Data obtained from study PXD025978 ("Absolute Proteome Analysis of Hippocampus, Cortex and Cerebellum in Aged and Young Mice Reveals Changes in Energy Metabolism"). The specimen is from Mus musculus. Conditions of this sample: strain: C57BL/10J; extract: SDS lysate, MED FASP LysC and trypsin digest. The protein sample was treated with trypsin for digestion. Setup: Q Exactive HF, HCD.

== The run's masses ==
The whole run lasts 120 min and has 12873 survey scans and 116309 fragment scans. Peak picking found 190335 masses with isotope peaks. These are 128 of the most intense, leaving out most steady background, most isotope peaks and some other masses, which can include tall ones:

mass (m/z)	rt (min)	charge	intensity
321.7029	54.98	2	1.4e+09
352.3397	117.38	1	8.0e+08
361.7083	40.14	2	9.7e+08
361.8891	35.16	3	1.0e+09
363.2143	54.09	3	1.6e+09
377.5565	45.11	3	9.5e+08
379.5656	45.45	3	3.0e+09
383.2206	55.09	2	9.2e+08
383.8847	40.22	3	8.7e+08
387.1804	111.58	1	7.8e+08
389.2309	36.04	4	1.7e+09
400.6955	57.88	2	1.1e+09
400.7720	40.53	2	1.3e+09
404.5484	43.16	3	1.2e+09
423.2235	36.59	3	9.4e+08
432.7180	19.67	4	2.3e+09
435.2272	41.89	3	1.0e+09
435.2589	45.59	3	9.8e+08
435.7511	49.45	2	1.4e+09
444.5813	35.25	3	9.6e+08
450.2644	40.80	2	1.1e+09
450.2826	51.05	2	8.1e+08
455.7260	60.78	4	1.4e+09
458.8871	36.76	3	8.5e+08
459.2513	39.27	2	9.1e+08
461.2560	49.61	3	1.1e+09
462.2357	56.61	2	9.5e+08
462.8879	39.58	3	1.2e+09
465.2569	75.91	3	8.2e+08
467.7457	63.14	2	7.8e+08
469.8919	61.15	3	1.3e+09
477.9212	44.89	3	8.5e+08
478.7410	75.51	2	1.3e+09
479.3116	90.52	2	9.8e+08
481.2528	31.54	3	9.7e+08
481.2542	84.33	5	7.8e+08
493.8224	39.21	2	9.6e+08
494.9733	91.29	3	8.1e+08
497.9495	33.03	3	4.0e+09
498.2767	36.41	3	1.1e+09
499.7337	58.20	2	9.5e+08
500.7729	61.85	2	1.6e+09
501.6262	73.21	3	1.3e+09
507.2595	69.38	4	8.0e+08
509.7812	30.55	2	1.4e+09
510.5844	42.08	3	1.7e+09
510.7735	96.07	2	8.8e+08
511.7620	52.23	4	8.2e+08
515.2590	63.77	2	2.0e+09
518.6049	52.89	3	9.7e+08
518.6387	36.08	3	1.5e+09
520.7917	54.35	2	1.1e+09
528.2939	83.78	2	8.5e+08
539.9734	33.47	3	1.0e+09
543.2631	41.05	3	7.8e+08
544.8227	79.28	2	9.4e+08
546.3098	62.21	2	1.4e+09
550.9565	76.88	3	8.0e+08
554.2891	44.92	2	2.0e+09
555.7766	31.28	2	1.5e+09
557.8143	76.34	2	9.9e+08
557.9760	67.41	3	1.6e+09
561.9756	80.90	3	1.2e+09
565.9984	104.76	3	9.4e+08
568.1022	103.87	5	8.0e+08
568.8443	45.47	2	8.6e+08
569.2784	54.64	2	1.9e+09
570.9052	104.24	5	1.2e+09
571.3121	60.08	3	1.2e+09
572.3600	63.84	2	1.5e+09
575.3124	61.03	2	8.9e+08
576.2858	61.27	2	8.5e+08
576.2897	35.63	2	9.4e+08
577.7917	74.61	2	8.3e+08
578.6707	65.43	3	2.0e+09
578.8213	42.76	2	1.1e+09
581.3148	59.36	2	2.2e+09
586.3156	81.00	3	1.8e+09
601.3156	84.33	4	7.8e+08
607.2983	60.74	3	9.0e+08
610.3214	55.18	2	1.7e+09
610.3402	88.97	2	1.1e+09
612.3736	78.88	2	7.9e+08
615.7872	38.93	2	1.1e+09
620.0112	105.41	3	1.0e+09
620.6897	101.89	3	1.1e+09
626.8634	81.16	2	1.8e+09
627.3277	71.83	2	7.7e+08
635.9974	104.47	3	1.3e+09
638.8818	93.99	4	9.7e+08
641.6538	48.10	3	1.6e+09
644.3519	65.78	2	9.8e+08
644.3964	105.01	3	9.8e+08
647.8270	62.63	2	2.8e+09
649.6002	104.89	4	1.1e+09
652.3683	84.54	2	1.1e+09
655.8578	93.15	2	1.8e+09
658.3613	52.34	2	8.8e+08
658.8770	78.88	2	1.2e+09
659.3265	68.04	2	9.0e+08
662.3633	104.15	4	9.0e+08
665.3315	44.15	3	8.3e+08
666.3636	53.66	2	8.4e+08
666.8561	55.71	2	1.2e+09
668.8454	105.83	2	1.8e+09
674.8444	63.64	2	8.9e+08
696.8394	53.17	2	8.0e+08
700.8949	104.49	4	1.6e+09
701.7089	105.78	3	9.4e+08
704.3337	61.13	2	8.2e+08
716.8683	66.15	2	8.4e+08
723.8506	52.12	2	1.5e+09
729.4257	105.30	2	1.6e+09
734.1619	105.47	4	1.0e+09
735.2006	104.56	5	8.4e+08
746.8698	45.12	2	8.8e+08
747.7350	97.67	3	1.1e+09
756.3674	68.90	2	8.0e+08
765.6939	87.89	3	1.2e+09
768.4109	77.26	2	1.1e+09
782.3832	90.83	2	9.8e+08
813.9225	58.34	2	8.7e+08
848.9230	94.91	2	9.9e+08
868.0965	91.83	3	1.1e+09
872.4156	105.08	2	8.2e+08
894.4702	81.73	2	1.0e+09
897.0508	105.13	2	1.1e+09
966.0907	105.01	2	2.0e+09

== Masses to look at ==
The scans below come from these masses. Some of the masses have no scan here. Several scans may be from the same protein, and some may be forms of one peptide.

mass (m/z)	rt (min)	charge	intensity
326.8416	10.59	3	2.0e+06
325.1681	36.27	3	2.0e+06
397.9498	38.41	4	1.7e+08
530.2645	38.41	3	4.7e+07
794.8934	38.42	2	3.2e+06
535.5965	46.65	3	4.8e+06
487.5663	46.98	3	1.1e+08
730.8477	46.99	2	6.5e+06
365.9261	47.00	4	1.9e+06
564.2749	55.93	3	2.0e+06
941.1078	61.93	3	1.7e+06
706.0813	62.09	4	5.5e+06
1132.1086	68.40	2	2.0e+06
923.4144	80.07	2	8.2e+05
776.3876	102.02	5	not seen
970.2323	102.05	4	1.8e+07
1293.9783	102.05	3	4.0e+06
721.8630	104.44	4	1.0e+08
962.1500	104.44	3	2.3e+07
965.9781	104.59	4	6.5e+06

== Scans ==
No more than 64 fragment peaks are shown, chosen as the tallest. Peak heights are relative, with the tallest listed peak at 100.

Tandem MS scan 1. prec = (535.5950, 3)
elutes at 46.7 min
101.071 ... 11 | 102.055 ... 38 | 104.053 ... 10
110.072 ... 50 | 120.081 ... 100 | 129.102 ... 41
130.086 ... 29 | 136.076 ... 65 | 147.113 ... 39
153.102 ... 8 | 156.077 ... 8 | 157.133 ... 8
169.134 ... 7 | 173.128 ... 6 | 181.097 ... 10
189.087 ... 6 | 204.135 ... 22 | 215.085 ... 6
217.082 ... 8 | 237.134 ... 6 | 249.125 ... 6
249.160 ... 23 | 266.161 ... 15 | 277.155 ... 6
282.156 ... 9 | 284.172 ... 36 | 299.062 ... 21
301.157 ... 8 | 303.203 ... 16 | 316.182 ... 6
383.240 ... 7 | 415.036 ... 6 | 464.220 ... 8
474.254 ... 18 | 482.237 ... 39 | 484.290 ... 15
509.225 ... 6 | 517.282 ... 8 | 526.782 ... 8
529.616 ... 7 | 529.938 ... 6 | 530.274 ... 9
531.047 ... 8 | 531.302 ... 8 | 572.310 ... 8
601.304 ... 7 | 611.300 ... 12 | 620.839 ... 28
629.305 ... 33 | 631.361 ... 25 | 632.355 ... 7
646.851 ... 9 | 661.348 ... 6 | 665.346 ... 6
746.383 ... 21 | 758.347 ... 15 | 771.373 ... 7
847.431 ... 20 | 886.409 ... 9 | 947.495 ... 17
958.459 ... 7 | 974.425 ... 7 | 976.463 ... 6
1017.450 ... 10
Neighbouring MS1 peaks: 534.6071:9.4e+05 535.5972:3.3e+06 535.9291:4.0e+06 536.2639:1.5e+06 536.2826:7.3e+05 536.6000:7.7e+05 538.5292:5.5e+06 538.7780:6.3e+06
Interpreted peaks: y1 (147.113) | y2 (284.172) | y3 (383.240) | y4 (484.290) | y5 (631.361) | y5²⁺ (316.182) | y6 (746.383) | y7 (847.431) | b2 (282.156) | b4 (482.237) | b5 (629.305) | b6 (758.347) | b8 (974.425) | y1-H2O (129.102) | y1-NH3 (130.086) | y2-H2O (266.161) | y8-H2O (958.459) | b4-H2O (464.220) | b5-H2O (611.300) | internal-TD-CO (189.087) | internal-TD (217.082) | internal-VH (237.134) | internal-FT (249.125) | imm. E (102.055) | imm. H (110.072) | imm. F (120.081)
Sequences that fit:
- KH[Oxidation]EAFETDFTVHK [likely]
Source protein: Spectrin alpha chain, non-erythrocytic 1 (Sptan1, P16546), if the peptide is right

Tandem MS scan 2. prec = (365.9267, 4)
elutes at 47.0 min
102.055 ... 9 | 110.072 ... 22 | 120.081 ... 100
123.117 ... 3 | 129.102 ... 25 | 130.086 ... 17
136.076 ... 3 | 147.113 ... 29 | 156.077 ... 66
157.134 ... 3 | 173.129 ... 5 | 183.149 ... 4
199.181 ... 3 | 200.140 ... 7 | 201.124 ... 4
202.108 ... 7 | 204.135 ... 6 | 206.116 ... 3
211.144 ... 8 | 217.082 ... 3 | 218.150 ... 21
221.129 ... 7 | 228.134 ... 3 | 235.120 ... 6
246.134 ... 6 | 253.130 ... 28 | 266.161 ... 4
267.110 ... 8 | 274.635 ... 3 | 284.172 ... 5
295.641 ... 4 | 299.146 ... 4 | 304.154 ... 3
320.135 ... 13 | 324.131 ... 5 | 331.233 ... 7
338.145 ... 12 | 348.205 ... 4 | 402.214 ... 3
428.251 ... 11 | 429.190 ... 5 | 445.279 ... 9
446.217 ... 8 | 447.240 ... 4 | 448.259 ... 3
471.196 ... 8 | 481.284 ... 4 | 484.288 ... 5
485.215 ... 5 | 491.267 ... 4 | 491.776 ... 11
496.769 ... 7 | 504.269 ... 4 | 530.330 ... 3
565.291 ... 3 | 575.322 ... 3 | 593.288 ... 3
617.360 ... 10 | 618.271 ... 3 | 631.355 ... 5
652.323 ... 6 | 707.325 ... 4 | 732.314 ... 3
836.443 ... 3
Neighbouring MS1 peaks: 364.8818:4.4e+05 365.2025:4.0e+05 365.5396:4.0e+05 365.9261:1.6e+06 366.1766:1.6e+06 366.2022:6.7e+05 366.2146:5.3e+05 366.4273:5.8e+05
Interpreted peaks: y1 (147.113) | y2 (284.172) | y4 (484.288) | y5 (631.355) | b2 (267.110) | b3 (338.145) | b4 (485.215) | y1-H2O (129.102) | y1-NH3 (130.086) | y2-H2O (266.161) | b3-H2O (320.135) | imm. E (102.055) | imm. H (110.072) | imm. F (120.081)
Sequences that fit:
- HEAFETDFTVHK [near certain]
Source protein: Spectrin alpha chain, non-erythrocytic 1 (Sptan1, P16546)

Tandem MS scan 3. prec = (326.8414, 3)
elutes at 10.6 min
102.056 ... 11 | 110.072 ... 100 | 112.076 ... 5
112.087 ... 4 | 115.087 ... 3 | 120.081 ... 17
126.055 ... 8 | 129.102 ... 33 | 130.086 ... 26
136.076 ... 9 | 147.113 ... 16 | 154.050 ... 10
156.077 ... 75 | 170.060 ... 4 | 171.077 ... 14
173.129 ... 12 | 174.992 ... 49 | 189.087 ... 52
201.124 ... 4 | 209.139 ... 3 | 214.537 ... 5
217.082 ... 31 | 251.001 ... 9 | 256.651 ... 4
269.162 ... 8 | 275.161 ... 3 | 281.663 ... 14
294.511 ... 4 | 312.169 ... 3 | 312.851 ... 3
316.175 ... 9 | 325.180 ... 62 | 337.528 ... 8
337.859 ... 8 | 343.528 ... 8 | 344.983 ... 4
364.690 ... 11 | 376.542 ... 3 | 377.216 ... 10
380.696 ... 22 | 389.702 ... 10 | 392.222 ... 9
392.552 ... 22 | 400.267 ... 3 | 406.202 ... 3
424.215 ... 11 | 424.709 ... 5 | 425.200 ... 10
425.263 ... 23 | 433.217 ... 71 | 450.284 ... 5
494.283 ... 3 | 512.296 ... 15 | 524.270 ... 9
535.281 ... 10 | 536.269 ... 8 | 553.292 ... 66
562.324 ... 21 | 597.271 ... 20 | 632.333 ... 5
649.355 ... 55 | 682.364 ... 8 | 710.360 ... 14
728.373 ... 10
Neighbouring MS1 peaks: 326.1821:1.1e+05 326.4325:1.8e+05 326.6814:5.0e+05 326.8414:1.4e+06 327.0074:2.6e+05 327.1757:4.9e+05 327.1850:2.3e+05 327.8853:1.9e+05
Interpreted peaks: y1 (156.077) | y2 (269.162) | y3 (425.263) | y4 (562.324) | y4²⁺ (281.663) | y5 (649.355) | y5²⁺ (325.180) | y6²⁺ (389.702) | y7²⁺ (433.217) | b2 (201.124) | b6 (710.360) | y5-NH3 (632.333) | y5-H2O²⁺ (316.175) | y6-H2O²⁺ (380.696) | y7-H2O²⁺ (424.215) | y7-NH3²⁺ (424.709) | a2 (173.129) | a6 (682.364) | internal-SE-CO (189.087) | internal-SE (217.082) | internal-SHRL (494.283) | imm. E (102.056) | imm. H (110.072) | imm. R-NH3 (112.087)
Sequences that fit:
- LSESHRLH [near certain]
Source protein: Spectrin alpha chain, non-erythrocytic 1 (Sptan1, P16546)

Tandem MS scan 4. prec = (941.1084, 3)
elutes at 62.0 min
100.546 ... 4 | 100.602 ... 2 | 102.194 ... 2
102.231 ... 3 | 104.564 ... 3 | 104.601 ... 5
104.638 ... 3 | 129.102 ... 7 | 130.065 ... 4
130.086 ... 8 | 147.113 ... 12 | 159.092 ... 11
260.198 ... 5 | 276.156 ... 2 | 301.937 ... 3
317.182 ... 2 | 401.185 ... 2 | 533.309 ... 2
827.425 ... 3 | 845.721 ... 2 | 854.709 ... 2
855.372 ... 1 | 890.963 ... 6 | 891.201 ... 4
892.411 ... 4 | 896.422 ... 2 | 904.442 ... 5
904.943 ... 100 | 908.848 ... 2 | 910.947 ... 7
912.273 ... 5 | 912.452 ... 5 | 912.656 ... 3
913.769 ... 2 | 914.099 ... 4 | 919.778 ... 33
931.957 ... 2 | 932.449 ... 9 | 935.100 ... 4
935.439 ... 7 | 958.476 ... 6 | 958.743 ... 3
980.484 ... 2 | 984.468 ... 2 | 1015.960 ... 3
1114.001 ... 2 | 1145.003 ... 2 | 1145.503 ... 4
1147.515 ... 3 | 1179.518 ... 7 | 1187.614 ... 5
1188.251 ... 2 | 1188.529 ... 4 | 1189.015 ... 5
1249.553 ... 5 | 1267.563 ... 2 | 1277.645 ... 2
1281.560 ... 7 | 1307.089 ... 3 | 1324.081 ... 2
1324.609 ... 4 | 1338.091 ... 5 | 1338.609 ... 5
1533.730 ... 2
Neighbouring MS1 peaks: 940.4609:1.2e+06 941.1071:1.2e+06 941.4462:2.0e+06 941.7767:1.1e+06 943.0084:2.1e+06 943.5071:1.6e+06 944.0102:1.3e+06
Interpreted peaks: y1 (147.113) | y2 (260.198) | y4 (533.309) | b13²⁺ (827.425) | b16²⁺ (1015.960) | b18²⁺ (1145.003) | b19²⁺ (1188.529) | b20²⁺ (1281.560) | b21²⁺ (1338.091) | y1-H2O (129.102) | y1-NH3 (130.086) | b14-NH3²⁺ (892.411) | b19-H2O²⁺ (1179.518) | prec-CH4SO³⁺ (919.778) | prec-H2O³⁺ (935.100) | prec-NH3³⁺ (935.439) | imm. W (159.092) | b18²⁺ M+1 (1145.503)
Sequences that fit:
- LSESHRLHQFFRDM[Oxidation]DDEESWIK [very likely]
Source protein: Spectrin alpha chain, non-erythrocytic 1 (Sptan1, P16546)

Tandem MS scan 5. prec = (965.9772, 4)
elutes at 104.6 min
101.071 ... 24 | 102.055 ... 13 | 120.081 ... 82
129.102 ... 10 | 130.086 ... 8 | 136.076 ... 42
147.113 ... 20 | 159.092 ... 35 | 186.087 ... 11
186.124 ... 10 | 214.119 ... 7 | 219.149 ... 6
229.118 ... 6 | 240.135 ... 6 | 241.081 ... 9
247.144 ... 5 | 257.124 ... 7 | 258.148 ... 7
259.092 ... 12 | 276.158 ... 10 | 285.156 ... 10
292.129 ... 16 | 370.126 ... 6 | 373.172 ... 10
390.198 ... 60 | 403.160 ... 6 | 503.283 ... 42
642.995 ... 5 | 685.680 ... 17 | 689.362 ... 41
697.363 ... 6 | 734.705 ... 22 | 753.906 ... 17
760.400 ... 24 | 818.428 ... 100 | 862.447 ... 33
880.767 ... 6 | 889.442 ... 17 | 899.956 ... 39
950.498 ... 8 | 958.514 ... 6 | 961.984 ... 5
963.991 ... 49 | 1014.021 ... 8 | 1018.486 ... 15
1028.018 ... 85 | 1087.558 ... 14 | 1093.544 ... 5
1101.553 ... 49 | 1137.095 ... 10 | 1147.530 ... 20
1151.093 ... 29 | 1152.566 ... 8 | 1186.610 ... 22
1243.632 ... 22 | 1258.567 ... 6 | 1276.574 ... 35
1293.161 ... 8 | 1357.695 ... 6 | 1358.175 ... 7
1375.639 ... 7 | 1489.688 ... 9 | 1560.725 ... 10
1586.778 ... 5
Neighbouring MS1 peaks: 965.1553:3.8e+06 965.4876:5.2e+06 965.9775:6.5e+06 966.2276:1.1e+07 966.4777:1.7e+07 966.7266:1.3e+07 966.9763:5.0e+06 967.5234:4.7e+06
Interpreted peaks: y1 (147.113) | y2 (276.158) | y3 (390.198) | y4 (503.283) | y5 (689.362) | y6 (760.400) | y7 (889.442) | y8 (1018.486) | y9 (1147.530) | y10 (1276.574) | y11 (1375.639) | y12 (1489.688) | y13 (1560.725) | b13²⁺ (697.363) | b14²⁺ (753.906) | b15²⁺ (818.428) | b16²⁺ (899.956) | b17²⁺ (963.991) | b17³⁺ (642.995) | b18²⁺ (1028.018) | b18³⁺ (685.680) | b19²⁺ (1101.553) | b19³⁺ (734.705) | b20²⁺ (1151.093) | b21²⁺ (1186.610) | b22²⁺ (1243.632) | b23²⁺ (1293.161) | b23³⁺ (862.447) | b24²⁺ (1357.695) | b28²⁺ (1586.778) | y1-H2O (129.102) | y1-NH3 (130.086) | y2-H2O (258.148) | y3-NH3 (373.172) | y10-H2O (1258.567) | internal-GQ (186.087) | internal-NV-CO (186.124) | internal-NV (214.119) | internal-FV-CO (219.149) | internal-VE (229.118) | internal-EE-H2O (241.081) | internal-FV (247.144) | internal-QQ (257.124) | internal-EE (259.092) | internal-VAN (285.156) | internal-YQ (292.129) | imm. Q (101.071) | imm. E (102.055) | imm. F (120.081) | imm. Y (136.076) | imm. W (159.092)
Sequences that fit:
- [Gln->pyro-Glu]-QLAAARGQRLEESLEYQQFVANVEEEEAWINEK [near certain]
Source protein: Spectrin alpha chain, non-erythrocytic 1 (Sptan1, P16546)

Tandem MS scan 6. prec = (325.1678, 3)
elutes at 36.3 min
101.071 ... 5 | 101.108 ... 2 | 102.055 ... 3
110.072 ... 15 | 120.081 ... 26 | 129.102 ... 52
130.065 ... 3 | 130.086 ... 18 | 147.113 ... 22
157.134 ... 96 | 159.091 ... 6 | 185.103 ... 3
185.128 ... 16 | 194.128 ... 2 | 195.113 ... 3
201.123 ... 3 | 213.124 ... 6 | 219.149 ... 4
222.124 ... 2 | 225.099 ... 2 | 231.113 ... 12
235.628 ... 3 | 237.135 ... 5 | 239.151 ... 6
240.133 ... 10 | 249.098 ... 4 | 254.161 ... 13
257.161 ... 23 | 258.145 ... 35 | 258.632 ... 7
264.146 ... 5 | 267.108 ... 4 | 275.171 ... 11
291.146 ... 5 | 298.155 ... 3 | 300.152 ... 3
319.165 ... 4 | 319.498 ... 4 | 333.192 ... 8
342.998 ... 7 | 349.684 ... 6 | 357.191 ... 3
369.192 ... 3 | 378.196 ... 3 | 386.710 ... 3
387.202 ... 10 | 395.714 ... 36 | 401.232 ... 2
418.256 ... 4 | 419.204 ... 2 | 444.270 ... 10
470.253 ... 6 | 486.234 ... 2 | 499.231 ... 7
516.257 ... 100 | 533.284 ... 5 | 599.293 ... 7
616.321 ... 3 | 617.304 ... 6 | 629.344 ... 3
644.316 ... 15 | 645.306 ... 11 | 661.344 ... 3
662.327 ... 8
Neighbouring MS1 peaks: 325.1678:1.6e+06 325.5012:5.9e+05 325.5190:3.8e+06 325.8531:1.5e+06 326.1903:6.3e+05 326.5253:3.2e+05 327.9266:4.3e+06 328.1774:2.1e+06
Interpreted peaks: y1 (147.113) | y2 (333.192) | y3 (470.253) | y3²⁺ (235.628) | y4 (599.293) | y4²⁺ (300.152) | y5²⁺ (349.684) | y1-H2O (129.102) | y1-NH3 (130.086) | y4-H2O²⁺ (291.146) | b3-H2O (357.191) | b4-H2O (486.234) | a1 (101.071) | prec-H2O³⁺ (319.165) | imm. K (101.108) | imm. E (102.055) | imm. H (110.072) | imm. F (120.081) | imm. W (159.091) | prec-H2O³⁺ M+1 (319.498)
Sequences that fit:
- QFVEHWK [very likely]
Source protein: Spectrin alpha chain, non-erythrocytic 1 (Sptan1, P16546)

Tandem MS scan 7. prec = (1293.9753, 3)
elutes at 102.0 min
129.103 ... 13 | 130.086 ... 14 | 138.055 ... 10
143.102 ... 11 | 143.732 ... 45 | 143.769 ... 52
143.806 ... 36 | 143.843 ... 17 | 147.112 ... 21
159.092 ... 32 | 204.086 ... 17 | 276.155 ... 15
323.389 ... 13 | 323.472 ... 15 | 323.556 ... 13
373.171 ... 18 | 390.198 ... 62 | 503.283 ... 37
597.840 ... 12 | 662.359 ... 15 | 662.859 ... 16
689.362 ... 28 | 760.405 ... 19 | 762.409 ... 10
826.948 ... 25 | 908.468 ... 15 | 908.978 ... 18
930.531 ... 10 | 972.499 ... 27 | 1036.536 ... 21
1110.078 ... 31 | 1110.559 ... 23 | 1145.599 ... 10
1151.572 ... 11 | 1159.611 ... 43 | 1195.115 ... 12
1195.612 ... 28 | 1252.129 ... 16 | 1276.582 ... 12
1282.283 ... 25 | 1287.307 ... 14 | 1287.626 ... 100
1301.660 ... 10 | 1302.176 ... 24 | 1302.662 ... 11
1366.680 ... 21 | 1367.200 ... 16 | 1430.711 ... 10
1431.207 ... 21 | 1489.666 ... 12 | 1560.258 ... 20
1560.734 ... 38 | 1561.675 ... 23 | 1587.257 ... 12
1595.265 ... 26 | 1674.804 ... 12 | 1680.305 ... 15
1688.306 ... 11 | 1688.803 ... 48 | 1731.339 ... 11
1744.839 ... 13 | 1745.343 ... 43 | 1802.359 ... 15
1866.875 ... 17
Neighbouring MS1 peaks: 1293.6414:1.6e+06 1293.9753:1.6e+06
Interpreted peaks: y1 (147.112) | y2 (276.155) | y3 (390.198) | y4 (503.283) | y5 (689.362) | y6 (760.405) | y10 (1276.582) | y12 (1489.666) | y13 (1560.734) | b11²⁺ (597.840) | b12²⁺ (662.359) | b14²⁺ (762.409) | b15²⁺ (826.948) | b16²⁺ (908.468) | b17²⁺ (972.499) | b18²⁺ (1036.536) | b19²⁺ (1110.078) | b20²⁺ (1159.611) | b21²⁺ (1195.115) | b22²⁺ (1252.129) | b23²⁺ (1301.660) | b25²⁺ (1430.711) | b28²⁺ (1595.265) | b29²⁺ (1688.306) | b30²⁺ (1744.839) | y1-H2O (129.103) | y1-NH3 (130.086) | y3-NH3 (373.171) | y32-NH3²⁺ (1866.875) | prec-H2O³⁺ (1287.307) | prec-NH3³⁺ (1287.626) | imm. W (159.092) | b12²⁺ M+1 (662.859) | b21²⁺ M+1 (1195.612) | b25²⁺ M+1 (1431.207) | b29²⁺ M+1 (1688.803) | b30²⁺ M+1 (1745.343)
Sequences that fit:
- QLAAARGQRLEESLEYQQFVANVEEEEAWINEK at M+2 [very likely]
- QLAAARGQRLEESLEYQQFVAN[Deamidated]VEEEEAWINEK at M+1 [long shot]
Either deamidation, or the instrument picked a heavier isotope.
Source protein: Spectrin alpha chain, non-erythrocytic 1 (Sptan1, P16546)

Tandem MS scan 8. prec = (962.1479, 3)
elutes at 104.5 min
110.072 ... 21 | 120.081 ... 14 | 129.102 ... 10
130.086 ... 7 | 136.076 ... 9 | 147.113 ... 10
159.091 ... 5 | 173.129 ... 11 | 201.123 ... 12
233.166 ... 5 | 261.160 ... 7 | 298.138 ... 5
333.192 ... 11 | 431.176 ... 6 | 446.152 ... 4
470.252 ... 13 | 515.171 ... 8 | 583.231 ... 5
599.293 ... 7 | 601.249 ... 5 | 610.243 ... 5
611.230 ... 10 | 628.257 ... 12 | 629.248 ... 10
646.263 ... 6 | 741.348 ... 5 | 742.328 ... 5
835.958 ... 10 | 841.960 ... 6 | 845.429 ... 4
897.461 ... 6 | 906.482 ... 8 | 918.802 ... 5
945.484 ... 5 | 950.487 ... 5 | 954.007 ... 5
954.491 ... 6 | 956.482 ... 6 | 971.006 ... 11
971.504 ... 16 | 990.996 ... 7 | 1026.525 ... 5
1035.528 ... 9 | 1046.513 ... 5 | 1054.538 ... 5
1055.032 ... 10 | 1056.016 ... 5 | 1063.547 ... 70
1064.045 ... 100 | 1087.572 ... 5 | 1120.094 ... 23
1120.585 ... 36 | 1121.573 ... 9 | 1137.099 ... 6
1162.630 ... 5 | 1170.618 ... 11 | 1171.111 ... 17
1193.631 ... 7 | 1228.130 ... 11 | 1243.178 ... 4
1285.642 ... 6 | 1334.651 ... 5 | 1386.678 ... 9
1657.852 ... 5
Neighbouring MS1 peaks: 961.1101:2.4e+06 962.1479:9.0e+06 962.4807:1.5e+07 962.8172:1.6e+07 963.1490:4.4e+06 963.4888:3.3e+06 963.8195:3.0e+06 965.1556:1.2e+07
Relative to scan 6, this peptide measures about 1910.94 Da heavier. Recurring here: scan 6's y1, y2, y3 and y4.
Interpreted peaks: y1 (147.113) | y2 (333.192) | y3 (470.252) | y4 (599.293) | y6 (845.429) | y13²⁺ (841.960) | y14²⁺ (906.482) | y15²⁺ (971.006) | y17²⁺ (1063.547) | y18²⁺ (1120.094) | y19²⁺ (1170.618) | b2 (201.123) | b4 (431.176) | b6 (646.263) | b17²⁺ (956.482) | y1-H2O (129.102) | y1-NH3 (130.086) | y8-H2O (1026.525) | y17-H2O²⁺ (1054.538) | y17-NH3²⁺ (1055.032) | b3-H2O (298.138) | b6-H2O (628.257) | b6-NH3 (629.248) | b7-H2O (741.348) | b7-NH3 (742.328) | a2 (173.129) | internal-DDNT (446.152) | imm. H (110.072) | imm. F (120.081) | imm. W (159.091) | y15²⁺ M+1 (971.504) | y17²⁺ M+1 (1064.045) | y19²⁺ M+1 (1171.111)
Sequences that fit:
- LSDDNTIGQEEIQQRLAQFVEHWK [near certain]
Source protein: Spectrin alpha chain, non-erythrocytic 1 (Sptan1, P16546)

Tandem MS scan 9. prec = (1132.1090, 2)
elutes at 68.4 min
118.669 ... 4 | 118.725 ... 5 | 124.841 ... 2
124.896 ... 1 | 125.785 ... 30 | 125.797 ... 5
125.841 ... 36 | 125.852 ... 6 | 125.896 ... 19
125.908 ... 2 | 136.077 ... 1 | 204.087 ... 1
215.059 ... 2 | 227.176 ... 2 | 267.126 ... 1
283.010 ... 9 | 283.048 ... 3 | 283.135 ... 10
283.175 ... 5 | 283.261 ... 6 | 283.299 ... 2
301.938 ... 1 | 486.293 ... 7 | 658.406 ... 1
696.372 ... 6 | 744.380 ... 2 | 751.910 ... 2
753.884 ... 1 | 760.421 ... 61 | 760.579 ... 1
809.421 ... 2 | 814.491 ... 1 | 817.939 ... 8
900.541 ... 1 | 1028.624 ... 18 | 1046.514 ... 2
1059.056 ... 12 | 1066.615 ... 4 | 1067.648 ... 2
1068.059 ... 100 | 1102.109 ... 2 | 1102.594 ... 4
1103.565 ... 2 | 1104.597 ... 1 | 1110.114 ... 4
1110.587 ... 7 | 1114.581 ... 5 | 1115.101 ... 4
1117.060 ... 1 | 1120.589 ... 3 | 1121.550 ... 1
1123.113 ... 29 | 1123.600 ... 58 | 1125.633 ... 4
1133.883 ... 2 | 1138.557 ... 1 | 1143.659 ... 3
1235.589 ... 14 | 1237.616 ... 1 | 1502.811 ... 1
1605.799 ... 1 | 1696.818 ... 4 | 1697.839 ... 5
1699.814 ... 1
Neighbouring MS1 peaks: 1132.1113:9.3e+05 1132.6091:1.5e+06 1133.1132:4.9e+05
Interpreted peaks: y5 (658.406) | y7 (814.491) | y9 (1028.624) | y10 (1143.659) | y13²⁺ (760.421) | y14²⁺ (817.939) | b2 (227.176) | b7 (744.380) | b11 (1235.589) | b14²⁺ (753.884) | b15 (1605.799) | b19²⁺ (1059.056) | y10-H2O (1125.633) | y13-NH3 (1502.811) | y13-NH3²⁺ (751.910) | y14-NH3²⁺ (809.421) | prec-H2O²⁺ (1123.113) | prec-NH3²⁺ (1123.600) | imm. Y (136.077)
Sequences that fit:
- LLVSSEDYGRDLTGVQNLRK [very likely]
Source protein: Spectrin alpha chain, non-erythrocytic 1 (Sptan1, P16546)

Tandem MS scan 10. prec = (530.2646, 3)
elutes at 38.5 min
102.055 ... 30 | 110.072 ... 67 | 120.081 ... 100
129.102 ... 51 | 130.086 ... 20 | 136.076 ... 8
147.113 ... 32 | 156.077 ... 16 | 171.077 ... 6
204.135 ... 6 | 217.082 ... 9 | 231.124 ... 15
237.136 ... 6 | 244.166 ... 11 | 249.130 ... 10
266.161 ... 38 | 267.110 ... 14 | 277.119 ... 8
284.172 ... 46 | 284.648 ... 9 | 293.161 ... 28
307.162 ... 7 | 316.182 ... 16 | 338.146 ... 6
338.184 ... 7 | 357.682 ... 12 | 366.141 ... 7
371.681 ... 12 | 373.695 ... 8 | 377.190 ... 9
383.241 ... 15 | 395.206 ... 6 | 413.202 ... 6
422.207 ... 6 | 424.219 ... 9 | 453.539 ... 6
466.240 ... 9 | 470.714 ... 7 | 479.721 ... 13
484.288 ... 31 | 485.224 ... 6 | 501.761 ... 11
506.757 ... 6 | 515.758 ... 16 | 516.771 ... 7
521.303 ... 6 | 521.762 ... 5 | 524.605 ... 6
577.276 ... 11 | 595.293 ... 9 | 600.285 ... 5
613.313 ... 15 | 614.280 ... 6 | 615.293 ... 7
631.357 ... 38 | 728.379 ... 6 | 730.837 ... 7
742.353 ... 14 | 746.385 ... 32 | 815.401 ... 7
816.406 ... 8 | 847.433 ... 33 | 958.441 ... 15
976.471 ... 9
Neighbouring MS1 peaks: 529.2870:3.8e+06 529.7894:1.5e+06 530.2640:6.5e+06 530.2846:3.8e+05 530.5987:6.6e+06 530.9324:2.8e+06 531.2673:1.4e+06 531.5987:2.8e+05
Relative to scan 2, this peptide measures about 128.09 Da heavier. The peaks in common include scan 2's y1, y2, y4 and y5. Shifted by that mass: that scan's b2 to 395.206 (b3 here), b3 to 466.240 (b4 here), b4 to 613.313 (b5 here).
Interpreted peaks: y1 (147.113) | y2 (284.172) | y3 (383.241) | y4 (484.288) | y5 (631.357) | y5²⁺ (316.182) | y6 (746.385) | y6²⁺ (373.695) | y7 (847.433) | y7²⁺ (424.219) | y8 (976.471) | y12²⁺ (730.837) | b2 (266.161) | b3 (395.206) | b4 (466.240) | b5 (613.313) | b5²⁺ (307.162) | b6 (742.353) | b6²⁺ (371.681) | b7²⁺ (422.207) | b8²⁺ (479.721) | y1-H2O (129.102) | y1-NH3 (130.086) | y6-H2O (728.379) | b3-H2O (377.190) | b5-H2O (595.293) | b7-H2O²⁺ (413.202) | b8-H2O²⁺ (470.714) | internal-TD (217.082) | internal-VH (237.136) | internal-HE (267.110) | internal-FE (277.119) | internal-HEA (338.146) | internal-TVH (338.184) | imm. E (102.055) | imm. H (110.072) | imm. F (120.081)
Sequences that fit:
- KHEAFETDFTVHK [near certain]
Source protein: Spectrin alpha chain, non-erythrocytic 1 (Sptan1, P16546)

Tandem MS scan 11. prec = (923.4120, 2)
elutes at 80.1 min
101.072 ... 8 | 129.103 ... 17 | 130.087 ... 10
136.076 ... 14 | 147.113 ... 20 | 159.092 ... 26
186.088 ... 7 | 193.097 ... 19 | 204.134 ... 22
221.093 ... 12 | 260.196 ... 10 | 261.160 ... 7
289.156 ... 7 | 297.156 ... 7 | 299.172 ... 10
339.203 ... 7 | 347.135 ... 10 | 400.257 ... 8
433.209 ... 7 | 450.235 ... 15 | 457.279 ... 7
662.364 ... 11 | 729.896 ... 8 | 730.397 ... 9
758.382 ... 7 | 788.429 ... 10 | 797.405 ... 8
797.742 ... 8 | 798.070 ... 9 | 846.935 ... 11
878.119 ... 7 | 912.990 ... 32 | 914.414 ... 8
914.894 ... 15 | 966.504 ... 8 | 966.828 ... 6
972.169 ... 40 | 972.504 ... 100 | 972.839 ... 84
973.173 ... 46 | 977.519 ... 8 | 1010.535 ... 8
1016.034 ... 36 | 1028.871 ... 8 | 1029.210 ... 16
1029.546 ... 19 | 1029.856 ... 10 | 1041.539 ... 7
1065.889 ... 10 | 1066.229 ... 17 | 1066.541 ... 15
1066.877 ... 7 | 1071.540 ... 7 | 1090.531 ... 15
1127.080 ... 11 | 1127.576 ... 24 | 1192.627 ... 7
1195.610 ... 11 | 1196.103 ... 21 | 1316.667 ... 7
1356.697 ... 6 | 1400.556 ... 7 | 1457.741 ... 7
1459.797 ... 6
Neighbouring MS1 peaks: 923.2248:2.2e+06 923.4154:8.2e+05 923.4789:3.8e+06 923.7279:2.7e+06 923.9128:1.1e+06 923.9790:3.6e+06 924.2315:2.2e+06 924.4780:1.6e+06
Interpreted peaks: y1 (147.113) | y2 (260.196) | y5 (662.364) | b11 (1400.556) | y1-H2O (129.103) | y1-NH3 (130.087) | a1 (101.072) | prec-H2O²⁺ (914.414) | prec-NH3²⁺ (914.894) | imm. W (159.092)
Sequences that fit:
- QFFRDMDDEESWIK [likely]
Source protein: Spectrin alpha chain, non-erythrocytic 1 (Sptan1, P16546), if the peptide is right

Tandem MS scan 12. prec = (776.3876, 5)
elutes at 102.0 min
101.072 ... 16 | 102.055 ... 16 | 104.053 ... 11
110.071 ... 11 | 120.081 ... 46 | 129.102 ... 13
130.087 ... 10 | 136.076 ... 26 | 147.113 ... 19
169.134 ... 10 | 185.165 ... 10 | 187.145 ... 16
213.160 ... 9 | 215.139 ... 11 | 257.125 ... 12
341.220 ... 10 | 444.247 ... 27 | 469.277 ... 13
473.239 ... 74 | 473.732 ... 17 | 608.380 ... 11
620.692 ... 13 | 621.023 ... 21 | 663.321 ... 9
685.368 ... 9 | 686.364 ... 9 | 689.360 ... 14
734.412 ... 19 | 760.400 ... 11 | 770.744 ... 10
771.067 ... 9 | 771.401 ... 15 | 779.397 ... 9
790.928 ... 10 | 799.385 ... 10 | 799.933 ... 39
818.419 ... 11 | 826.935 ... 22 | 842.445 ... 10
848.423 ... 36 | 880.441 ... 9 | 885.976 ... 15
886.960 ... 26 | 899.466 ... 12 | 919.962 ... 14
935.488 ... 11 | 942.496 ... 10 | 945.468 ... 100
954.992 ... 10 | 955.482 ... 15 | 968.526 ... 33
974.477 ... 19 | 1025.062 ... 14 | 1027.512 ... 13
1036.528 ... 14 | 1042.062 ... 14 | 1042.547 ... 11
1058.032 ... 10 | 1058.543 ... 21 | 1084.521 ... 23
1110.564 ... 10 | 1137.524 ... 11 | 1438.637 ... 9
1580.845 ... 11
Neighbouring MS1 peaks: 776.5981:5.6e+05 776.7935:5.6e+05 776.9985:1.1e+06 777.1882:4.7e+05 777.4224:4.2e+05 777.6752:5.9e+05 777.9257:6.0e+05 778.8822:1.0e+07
Against scan 5, the neutral mass is about 17.02 Da heavier. The peaks in common include that scan's y1, y5 and y6. Moved by the same mass, divided by the ion's charge: scan 5's b15²⁺ to 826.935, b18²⁺ to 1036.528.
Interpreted peaks: y1 (147.113) | y5 (689.360) | y6 (760.400) | b15²⁺ (826.935) | b18²⁺ (1036.528) | y1-H2O (129.102) | y1-NH3 (130.087) | b15-NH3²⁺ (818.419) | b16-H2O²⁺ (899.466) | a1 (101.072) | imm. E (102.055) | imm. F (120.081) | imm. Y (136.076)
Sequences that fit:
- QLAAARGQRLEESLEYQQFVANVEEEEAWINEK [toss-up]
Source protein: Spectrin alpha chain, non-erythrocytic 1 (Sptan1, P16546), if the peptide is right

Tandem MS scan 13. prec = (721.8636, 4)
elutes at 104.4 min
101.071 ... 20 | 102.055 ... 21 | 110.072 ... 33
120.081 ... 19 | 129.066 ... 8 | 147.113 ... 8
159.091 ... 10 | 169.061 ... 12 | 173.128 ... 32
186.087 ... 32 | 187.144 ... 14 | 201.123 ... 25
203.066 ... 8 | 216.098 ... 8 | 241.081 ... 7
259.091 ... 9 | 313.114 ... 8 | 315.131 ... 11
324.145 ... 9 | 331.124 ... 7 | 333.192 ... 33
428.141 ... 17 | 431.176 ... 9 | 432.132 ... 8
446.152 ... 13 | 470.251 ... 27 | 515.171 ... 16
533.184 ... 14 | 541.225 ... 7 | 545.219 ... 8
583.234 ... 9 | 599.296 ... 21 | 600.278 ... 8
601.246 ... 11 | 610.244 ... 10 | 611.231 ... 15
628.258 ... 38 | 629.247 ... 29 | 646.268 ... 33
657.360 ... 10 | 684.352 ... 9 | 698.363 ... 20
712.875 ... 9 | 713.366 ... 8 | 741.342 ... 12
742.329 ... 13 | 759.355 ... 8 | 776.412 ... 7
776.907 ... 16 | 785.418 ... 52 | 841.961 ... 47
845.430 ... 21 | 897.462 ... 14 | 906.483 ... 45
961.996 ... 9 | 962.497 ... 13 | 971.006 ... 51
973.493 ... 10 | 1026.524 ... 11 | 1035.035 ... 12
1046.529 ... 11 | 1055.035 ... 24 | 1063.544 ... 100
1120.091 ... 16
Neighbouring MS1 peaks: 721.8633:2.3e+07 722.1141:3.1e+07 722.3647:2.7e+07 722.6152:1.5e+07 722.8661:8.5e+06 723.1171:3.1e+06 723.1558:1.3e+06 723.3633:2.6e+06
The same neutral mass as scan 8, in a different charge state and at about the same time. The peaks in common include scan 8's y3, y4, y6, y13²⁺, y14²⁺, y15²⁺, y17²⁺ and y18²⁺.
Interpreted peaks: y1 (147.113) | y2 (333.192) | y3 (470.251) | y4 (599.296) | y5 (698.363) | y6 (845.430) | y7 (973.493) | y10²⁺ (657.360) | y12²⁺ (785.418) | y13²⁺ (841.961) | y14²⁺ (906.483) | y15²⁺ (971.006) | y16²⁺ (1035.035) | y17²⁺ (1063.544) | y18²⁺ (1120.091) | b2 (201.123) | b4 (431.176) | b5 (545.219) | b6 (646.268) | b7 (759.355) | y8-H2O (1026.524) | y11-NH3²⁺ (712.875) | y12-H2O²⁺ (776.412) | y12-NH3²⁺ (776.907) | y15-H2O²⁺ (961.996) | y15-NH3²⁺ (962.497) | y17-NH3²⁺ (1055.035) | b6-H2O (628.258) | b6-NH3 (629.247) | b7-H2O (741.342) | b7-NH3 (742.329) | a2 (173.128) | internal-GQ (186.087) | internal-SD (203.066) | internal-NT (216.098) | internal-EE-H2O (241.081) | internal-EE (259.091) | internal-DNT-H2O (313.114) | internal-GQE (315.131) | internal-HW (324.145) | internal-DNT (331.124) | internal-DDNT (446.152) | imm. Q (101.071) | imm. E (102.055) | imm. H (110.072) | imm. F (120.081) | imm. W (159.091)
Sequences that fit:
- LSDDNTIGQEEIQQRLAQFVEHWK [near certain]
Source protein: Spectrin alpha chain, non-erythrocytic 1 (Sptan1, P16546)

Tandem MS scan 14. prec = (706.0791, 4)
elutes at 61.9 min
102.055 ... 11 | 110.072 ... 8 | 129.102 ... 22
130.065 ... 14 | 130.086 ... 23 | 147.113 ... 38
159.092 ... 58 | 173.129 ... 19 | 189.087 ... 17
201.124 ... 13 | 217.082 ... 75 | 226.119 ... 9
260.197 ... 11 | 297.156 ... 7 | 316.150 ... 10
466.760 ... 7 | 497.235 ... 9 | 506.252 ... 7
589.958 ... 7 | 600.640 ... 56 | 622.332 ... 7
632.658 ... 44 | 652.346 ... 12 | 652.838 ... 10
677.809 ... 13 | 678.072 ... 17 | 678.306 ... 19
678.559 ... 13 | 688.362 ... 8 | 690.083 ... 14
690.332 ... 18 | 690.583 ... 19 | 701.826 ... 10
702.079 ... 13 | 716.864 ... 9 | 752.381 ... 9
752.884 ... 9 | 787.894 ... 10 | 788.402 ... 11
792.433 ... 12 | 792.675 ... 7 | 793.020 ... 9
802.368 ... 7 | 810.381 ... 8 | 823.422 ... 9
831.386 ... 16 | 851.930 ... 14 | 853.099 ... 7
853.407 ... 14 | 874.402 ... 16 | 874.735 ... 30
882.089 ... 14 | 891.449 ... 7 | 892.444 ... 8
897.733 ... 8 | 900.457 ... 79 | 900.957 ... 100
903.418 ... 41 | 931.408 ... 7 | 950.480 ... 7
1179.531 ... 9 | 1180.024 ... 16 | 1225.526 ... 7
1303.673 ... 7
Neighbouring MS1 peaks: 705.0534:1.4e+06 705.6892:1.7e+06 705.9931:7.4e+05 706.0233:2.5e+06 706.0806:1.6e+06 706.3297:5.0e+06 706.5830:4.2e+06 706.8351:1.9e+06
Interpreted peaks: y1 (147.113) | y2 (260.197) | y14²⁺ (931.408) | y18³⁺ (802.368) | y19³⁺ (831.386) | y20³⁺ (874.402) | y21³⁺ (903.418) | y21⁴⁺ (677.809) | b2 (201.124) | y1-H2O (129.102) | y1-NH3 (130.086) | a2 (173.129) | prec-CH4SO⁴⁺ (690.083) | prec-NH3⁴⁺ (701.826) | imm. E (102.055) | imm. H (110.072) | imm. W (159.092) | prec-CH4SO⁴⁺ M+1 (690.332) | prec-CH4SO⁴⁺ M+2 (690.583) | prec-NH3⁴⁺ M+1 (702.079) | y20³⁺ M+1 (874.735)
Sequences that fit:
- LSESHRLHQFFRDM[Oxidation]DDEESWIK [very likely]
Source protein: Spectrin alpha chain, non-erythrocytic 1 (Sptan1, P16546)

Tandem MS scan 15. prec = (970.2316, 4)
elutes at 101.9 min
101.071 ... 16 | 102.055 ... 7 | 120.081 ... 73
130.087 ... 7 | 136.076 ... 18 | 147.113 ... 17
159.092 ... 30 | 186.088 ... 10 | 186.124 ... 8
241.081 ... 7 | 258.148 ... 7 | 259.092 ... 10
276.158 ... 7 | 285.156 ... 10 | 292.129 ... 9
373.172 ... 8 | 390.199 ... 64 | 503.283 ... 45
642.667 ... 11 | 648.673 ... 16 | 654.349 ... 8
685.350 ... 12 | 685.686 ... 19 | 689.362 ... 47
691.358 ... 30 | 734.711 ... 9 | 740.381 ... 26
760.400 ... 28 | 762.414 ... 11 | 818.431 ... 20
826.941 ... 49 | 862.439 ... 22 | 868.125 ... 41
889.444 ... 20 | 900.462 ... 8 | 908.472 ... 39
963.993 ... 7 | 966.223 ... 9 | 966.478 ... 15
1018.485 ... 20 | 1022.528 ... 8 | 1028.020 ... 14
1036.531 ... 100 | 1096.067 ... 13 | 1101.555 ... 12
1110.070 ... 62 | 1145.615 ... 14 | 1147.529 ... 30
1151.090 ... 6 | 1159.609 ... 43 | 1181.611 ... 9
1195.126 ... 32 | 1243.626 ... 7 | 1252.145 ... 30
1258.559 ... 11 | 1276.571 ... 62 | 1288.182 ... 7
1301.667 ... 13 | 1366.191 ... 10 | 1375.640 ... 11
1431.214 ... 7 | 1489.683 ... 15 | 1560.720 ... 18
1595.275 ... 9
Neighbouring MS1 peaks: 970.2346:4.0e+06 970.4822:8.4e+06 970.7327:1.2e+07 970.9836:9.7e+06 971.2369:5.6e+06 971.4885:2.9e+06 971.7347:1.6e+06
Relative to scan 5, the neutral mass is about 17.02 Da heavier. Recurring here: that scan's y6, y7, y8, y9, y10, y11, y12 and y13. Shifted by that mass, divided by the ion's charge: that scan's b14²⁺ to 762.414, b15²⁺ to 826.941, b16²⁺ to 908.472, b17³⁺ to 648.673, b18²⁺ to 1036.531.
Interpreted peaks: y1 (147.113) | y2 (276.158) | y3 (390.199) | y4 (503.283) | y5 (689.362) | y6 (760.400) | y7 (889.444) | y8 (1018.485) | y9 (1147.529) | y10 (1276.571) | y11 (1375.640) | y12 (1489.683) | y13 (1560.720) | b14²⁺ (762.414) | b15²⁺ (826.941) | b16²⁺ (908.472) | b17³⁺ (648.673) | b18²⁺ (1036.531) | b18³⁺ (691.358) | b19²⁺ (1110.070) | b19³⁺ (740.381) | b20²⁺ (1159.609) | b21²⁺ (1195.126) | b22²⁺ (1252.145) | b23²⁺ (1301.667) | b23³⁺ (868.125) | b24²⁺ (1366.191) | b28²⁺ (1595.275) | y1-NH3 (130.087) | y2-H2O (258.148) | y3-NH3 (373.172) | y10-H2O (1258.559) | b15-NH3²⁺ (818.431) | b17-NH3²⁺ (963.993) | b18-NH3²⁺ (1028.020) | b19-NH3²⁺ (1101.555) | b20-NH3²⁺ (1151.090) | b22-NH3²⁺ (1243.626) | a1 (101.071) | internal-GQ (186.088) | internal-EE-H2O (241.081) | internal-EE (259.092) | internal-VAN (285.156) | internal-YQ (292.129) | imm. E (102.055) | imm. F (120.081) | imm. Y (136.076) | imm. W (159.092)
Sequences that fit:
- QLAAARGQRLEESLEYQQFVANVEEEEAWINEK [near certain]
Source protein: Spectrin alpha chain, non-erythrocytic 1 (Sptan1, P16546)

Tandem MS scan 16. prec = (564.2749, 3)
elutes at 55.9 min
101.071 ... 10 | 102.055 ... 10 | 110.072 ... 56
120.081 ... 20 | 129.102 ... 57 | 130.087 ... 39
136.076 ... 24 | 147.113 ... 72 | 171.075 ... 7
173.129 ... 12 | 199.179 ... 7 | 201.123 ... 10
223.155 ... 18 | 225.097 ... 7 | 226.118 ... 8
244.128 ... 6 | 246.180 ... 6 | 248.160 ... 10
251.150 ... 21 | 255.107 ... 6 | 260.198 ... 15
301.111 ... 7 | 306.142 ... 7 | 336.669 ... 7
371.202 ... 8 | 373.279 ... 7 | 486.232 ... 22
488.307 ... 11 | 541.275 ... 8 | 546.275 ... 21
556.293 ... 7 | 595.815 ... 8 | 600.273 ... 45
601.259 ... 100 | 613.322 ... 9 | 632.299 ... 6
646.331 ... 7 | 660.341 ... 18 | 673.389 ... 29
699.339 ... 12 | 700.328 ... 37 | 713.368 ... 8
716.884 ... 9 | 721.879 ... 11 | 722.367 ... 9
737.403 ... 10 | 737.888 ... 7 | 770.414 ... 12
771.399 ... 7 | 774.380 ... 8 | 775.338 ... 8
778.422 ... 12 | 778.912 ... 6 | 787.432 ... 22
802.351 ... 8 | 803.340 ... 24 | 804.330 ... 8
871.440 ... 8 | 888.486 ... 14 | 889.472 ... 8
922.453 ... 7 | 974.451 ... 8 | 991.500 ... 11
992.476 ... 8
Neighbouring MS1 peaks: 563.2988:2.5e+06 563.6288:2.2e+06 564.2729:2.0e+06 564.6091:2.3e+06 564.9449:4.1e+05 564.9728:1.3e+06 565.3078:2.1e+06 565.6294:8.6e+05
Interpreted peaks: y1 (147.113) | y2 (260.198) | y3 (373.279) | y4 (488.307) | y6 (673.389) | y7 (787.432) | y8 (888.486) | y9 (991.500) | b3 (371.202) | b4 (486.232) | b5 (601.259) | b6 (700.328) | b7 (803.340) | y1-H2O (129.102) | y1-NH3 (130.087) | y7-NH3 (770.414) | y9-NH3 (974.451) | b2-NH3 (255.107) | a7 (775.338) | imm. Q (101.071)
Sequences that fit:
- DRVN[Deamidated]DVCTNGQDLIK [near certain]
Source protein: Spectrin alpha chain, non-erythrocytic 1 (Sptan1, P16546)

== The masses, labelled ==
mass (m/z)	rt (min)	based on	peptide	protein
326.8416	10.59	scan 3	LSESHRLH	Sptan1
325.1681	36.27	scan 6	QFVEHWK	Sptan1
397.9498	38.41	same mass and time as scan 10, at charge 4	KHEAFETDFTVHK	Sptan1
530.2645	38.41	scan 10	KHEAFETDFTVHK	Sptan1
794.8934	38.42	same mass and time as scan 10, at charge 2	KHEAFETDFTVHK	Sptan1
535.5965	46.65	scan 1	KH[Oxidation]EAFETDFTVHK (uncertain)	Sptan1, if the peptide is right
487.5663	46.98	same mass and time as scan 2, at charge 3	HEAFETDFTVHK	Sptan1
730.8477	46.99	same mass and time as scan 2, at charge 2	HEAFETDFTVHK	Sptan1
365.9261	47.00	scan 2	HEAFETDFTVHK	Sptan1
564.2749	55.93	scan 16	DRVN[Deamidated]DVCTNGQDLIK	Sptan1
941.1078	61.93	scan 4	LSESHRLHQFFRDM[Oxidation]DDEESWIK	Sptan1
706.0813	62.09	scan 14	LSESHRLHQFFRDM[Oxidation]DDEESWIK	Sptan1
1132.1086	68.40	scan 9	LLVSSEDYGRDLTGVQNLRK	Sptan1
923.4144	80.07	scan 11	QFFRDMDDEESWIK (uncertain)	Sptan1, if the peptide is right
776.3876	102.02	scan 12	QLAAARGQRLEESLEYQQFVANVEEEEAWINEK (uncertain)	Sptan1, if the peptide is right
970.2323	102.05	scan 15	QLAAARGQRLEESLEYQQFVANVEEEEAWINEK	Sptan1
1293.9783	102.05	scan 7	QLAAARGQRLEESLEYQQFVANVEEEEAWINEK at M+2	Sptan1
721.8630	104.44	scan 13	LSDDNTIGQEEIQQRLAQFVEHWK	Sptan1
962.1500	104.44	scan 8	LSDDNTIGQEEIQQRLAQFVEHWK	Sptan1
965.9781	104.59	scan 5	[Gln->pyro-Glu]-QLAAARGQRLEESLEYQQFVANVEEEEAWINEK	Sptan1

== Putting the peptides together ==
- Scans 2, 3, 4, 5, 6, 7, 8, 9, 10, 13, 14, 15 and 16: 9 peptides of Spectrin alpha chain, non-erythrocytic 1 (Sptan1, P16546). These scans cover residues 1760-1781, 1785-1804, 1830-1853, 1857-1889 and 1911-1938 of its 2472 residues. Scans 1, 11 and 12 may belong here too.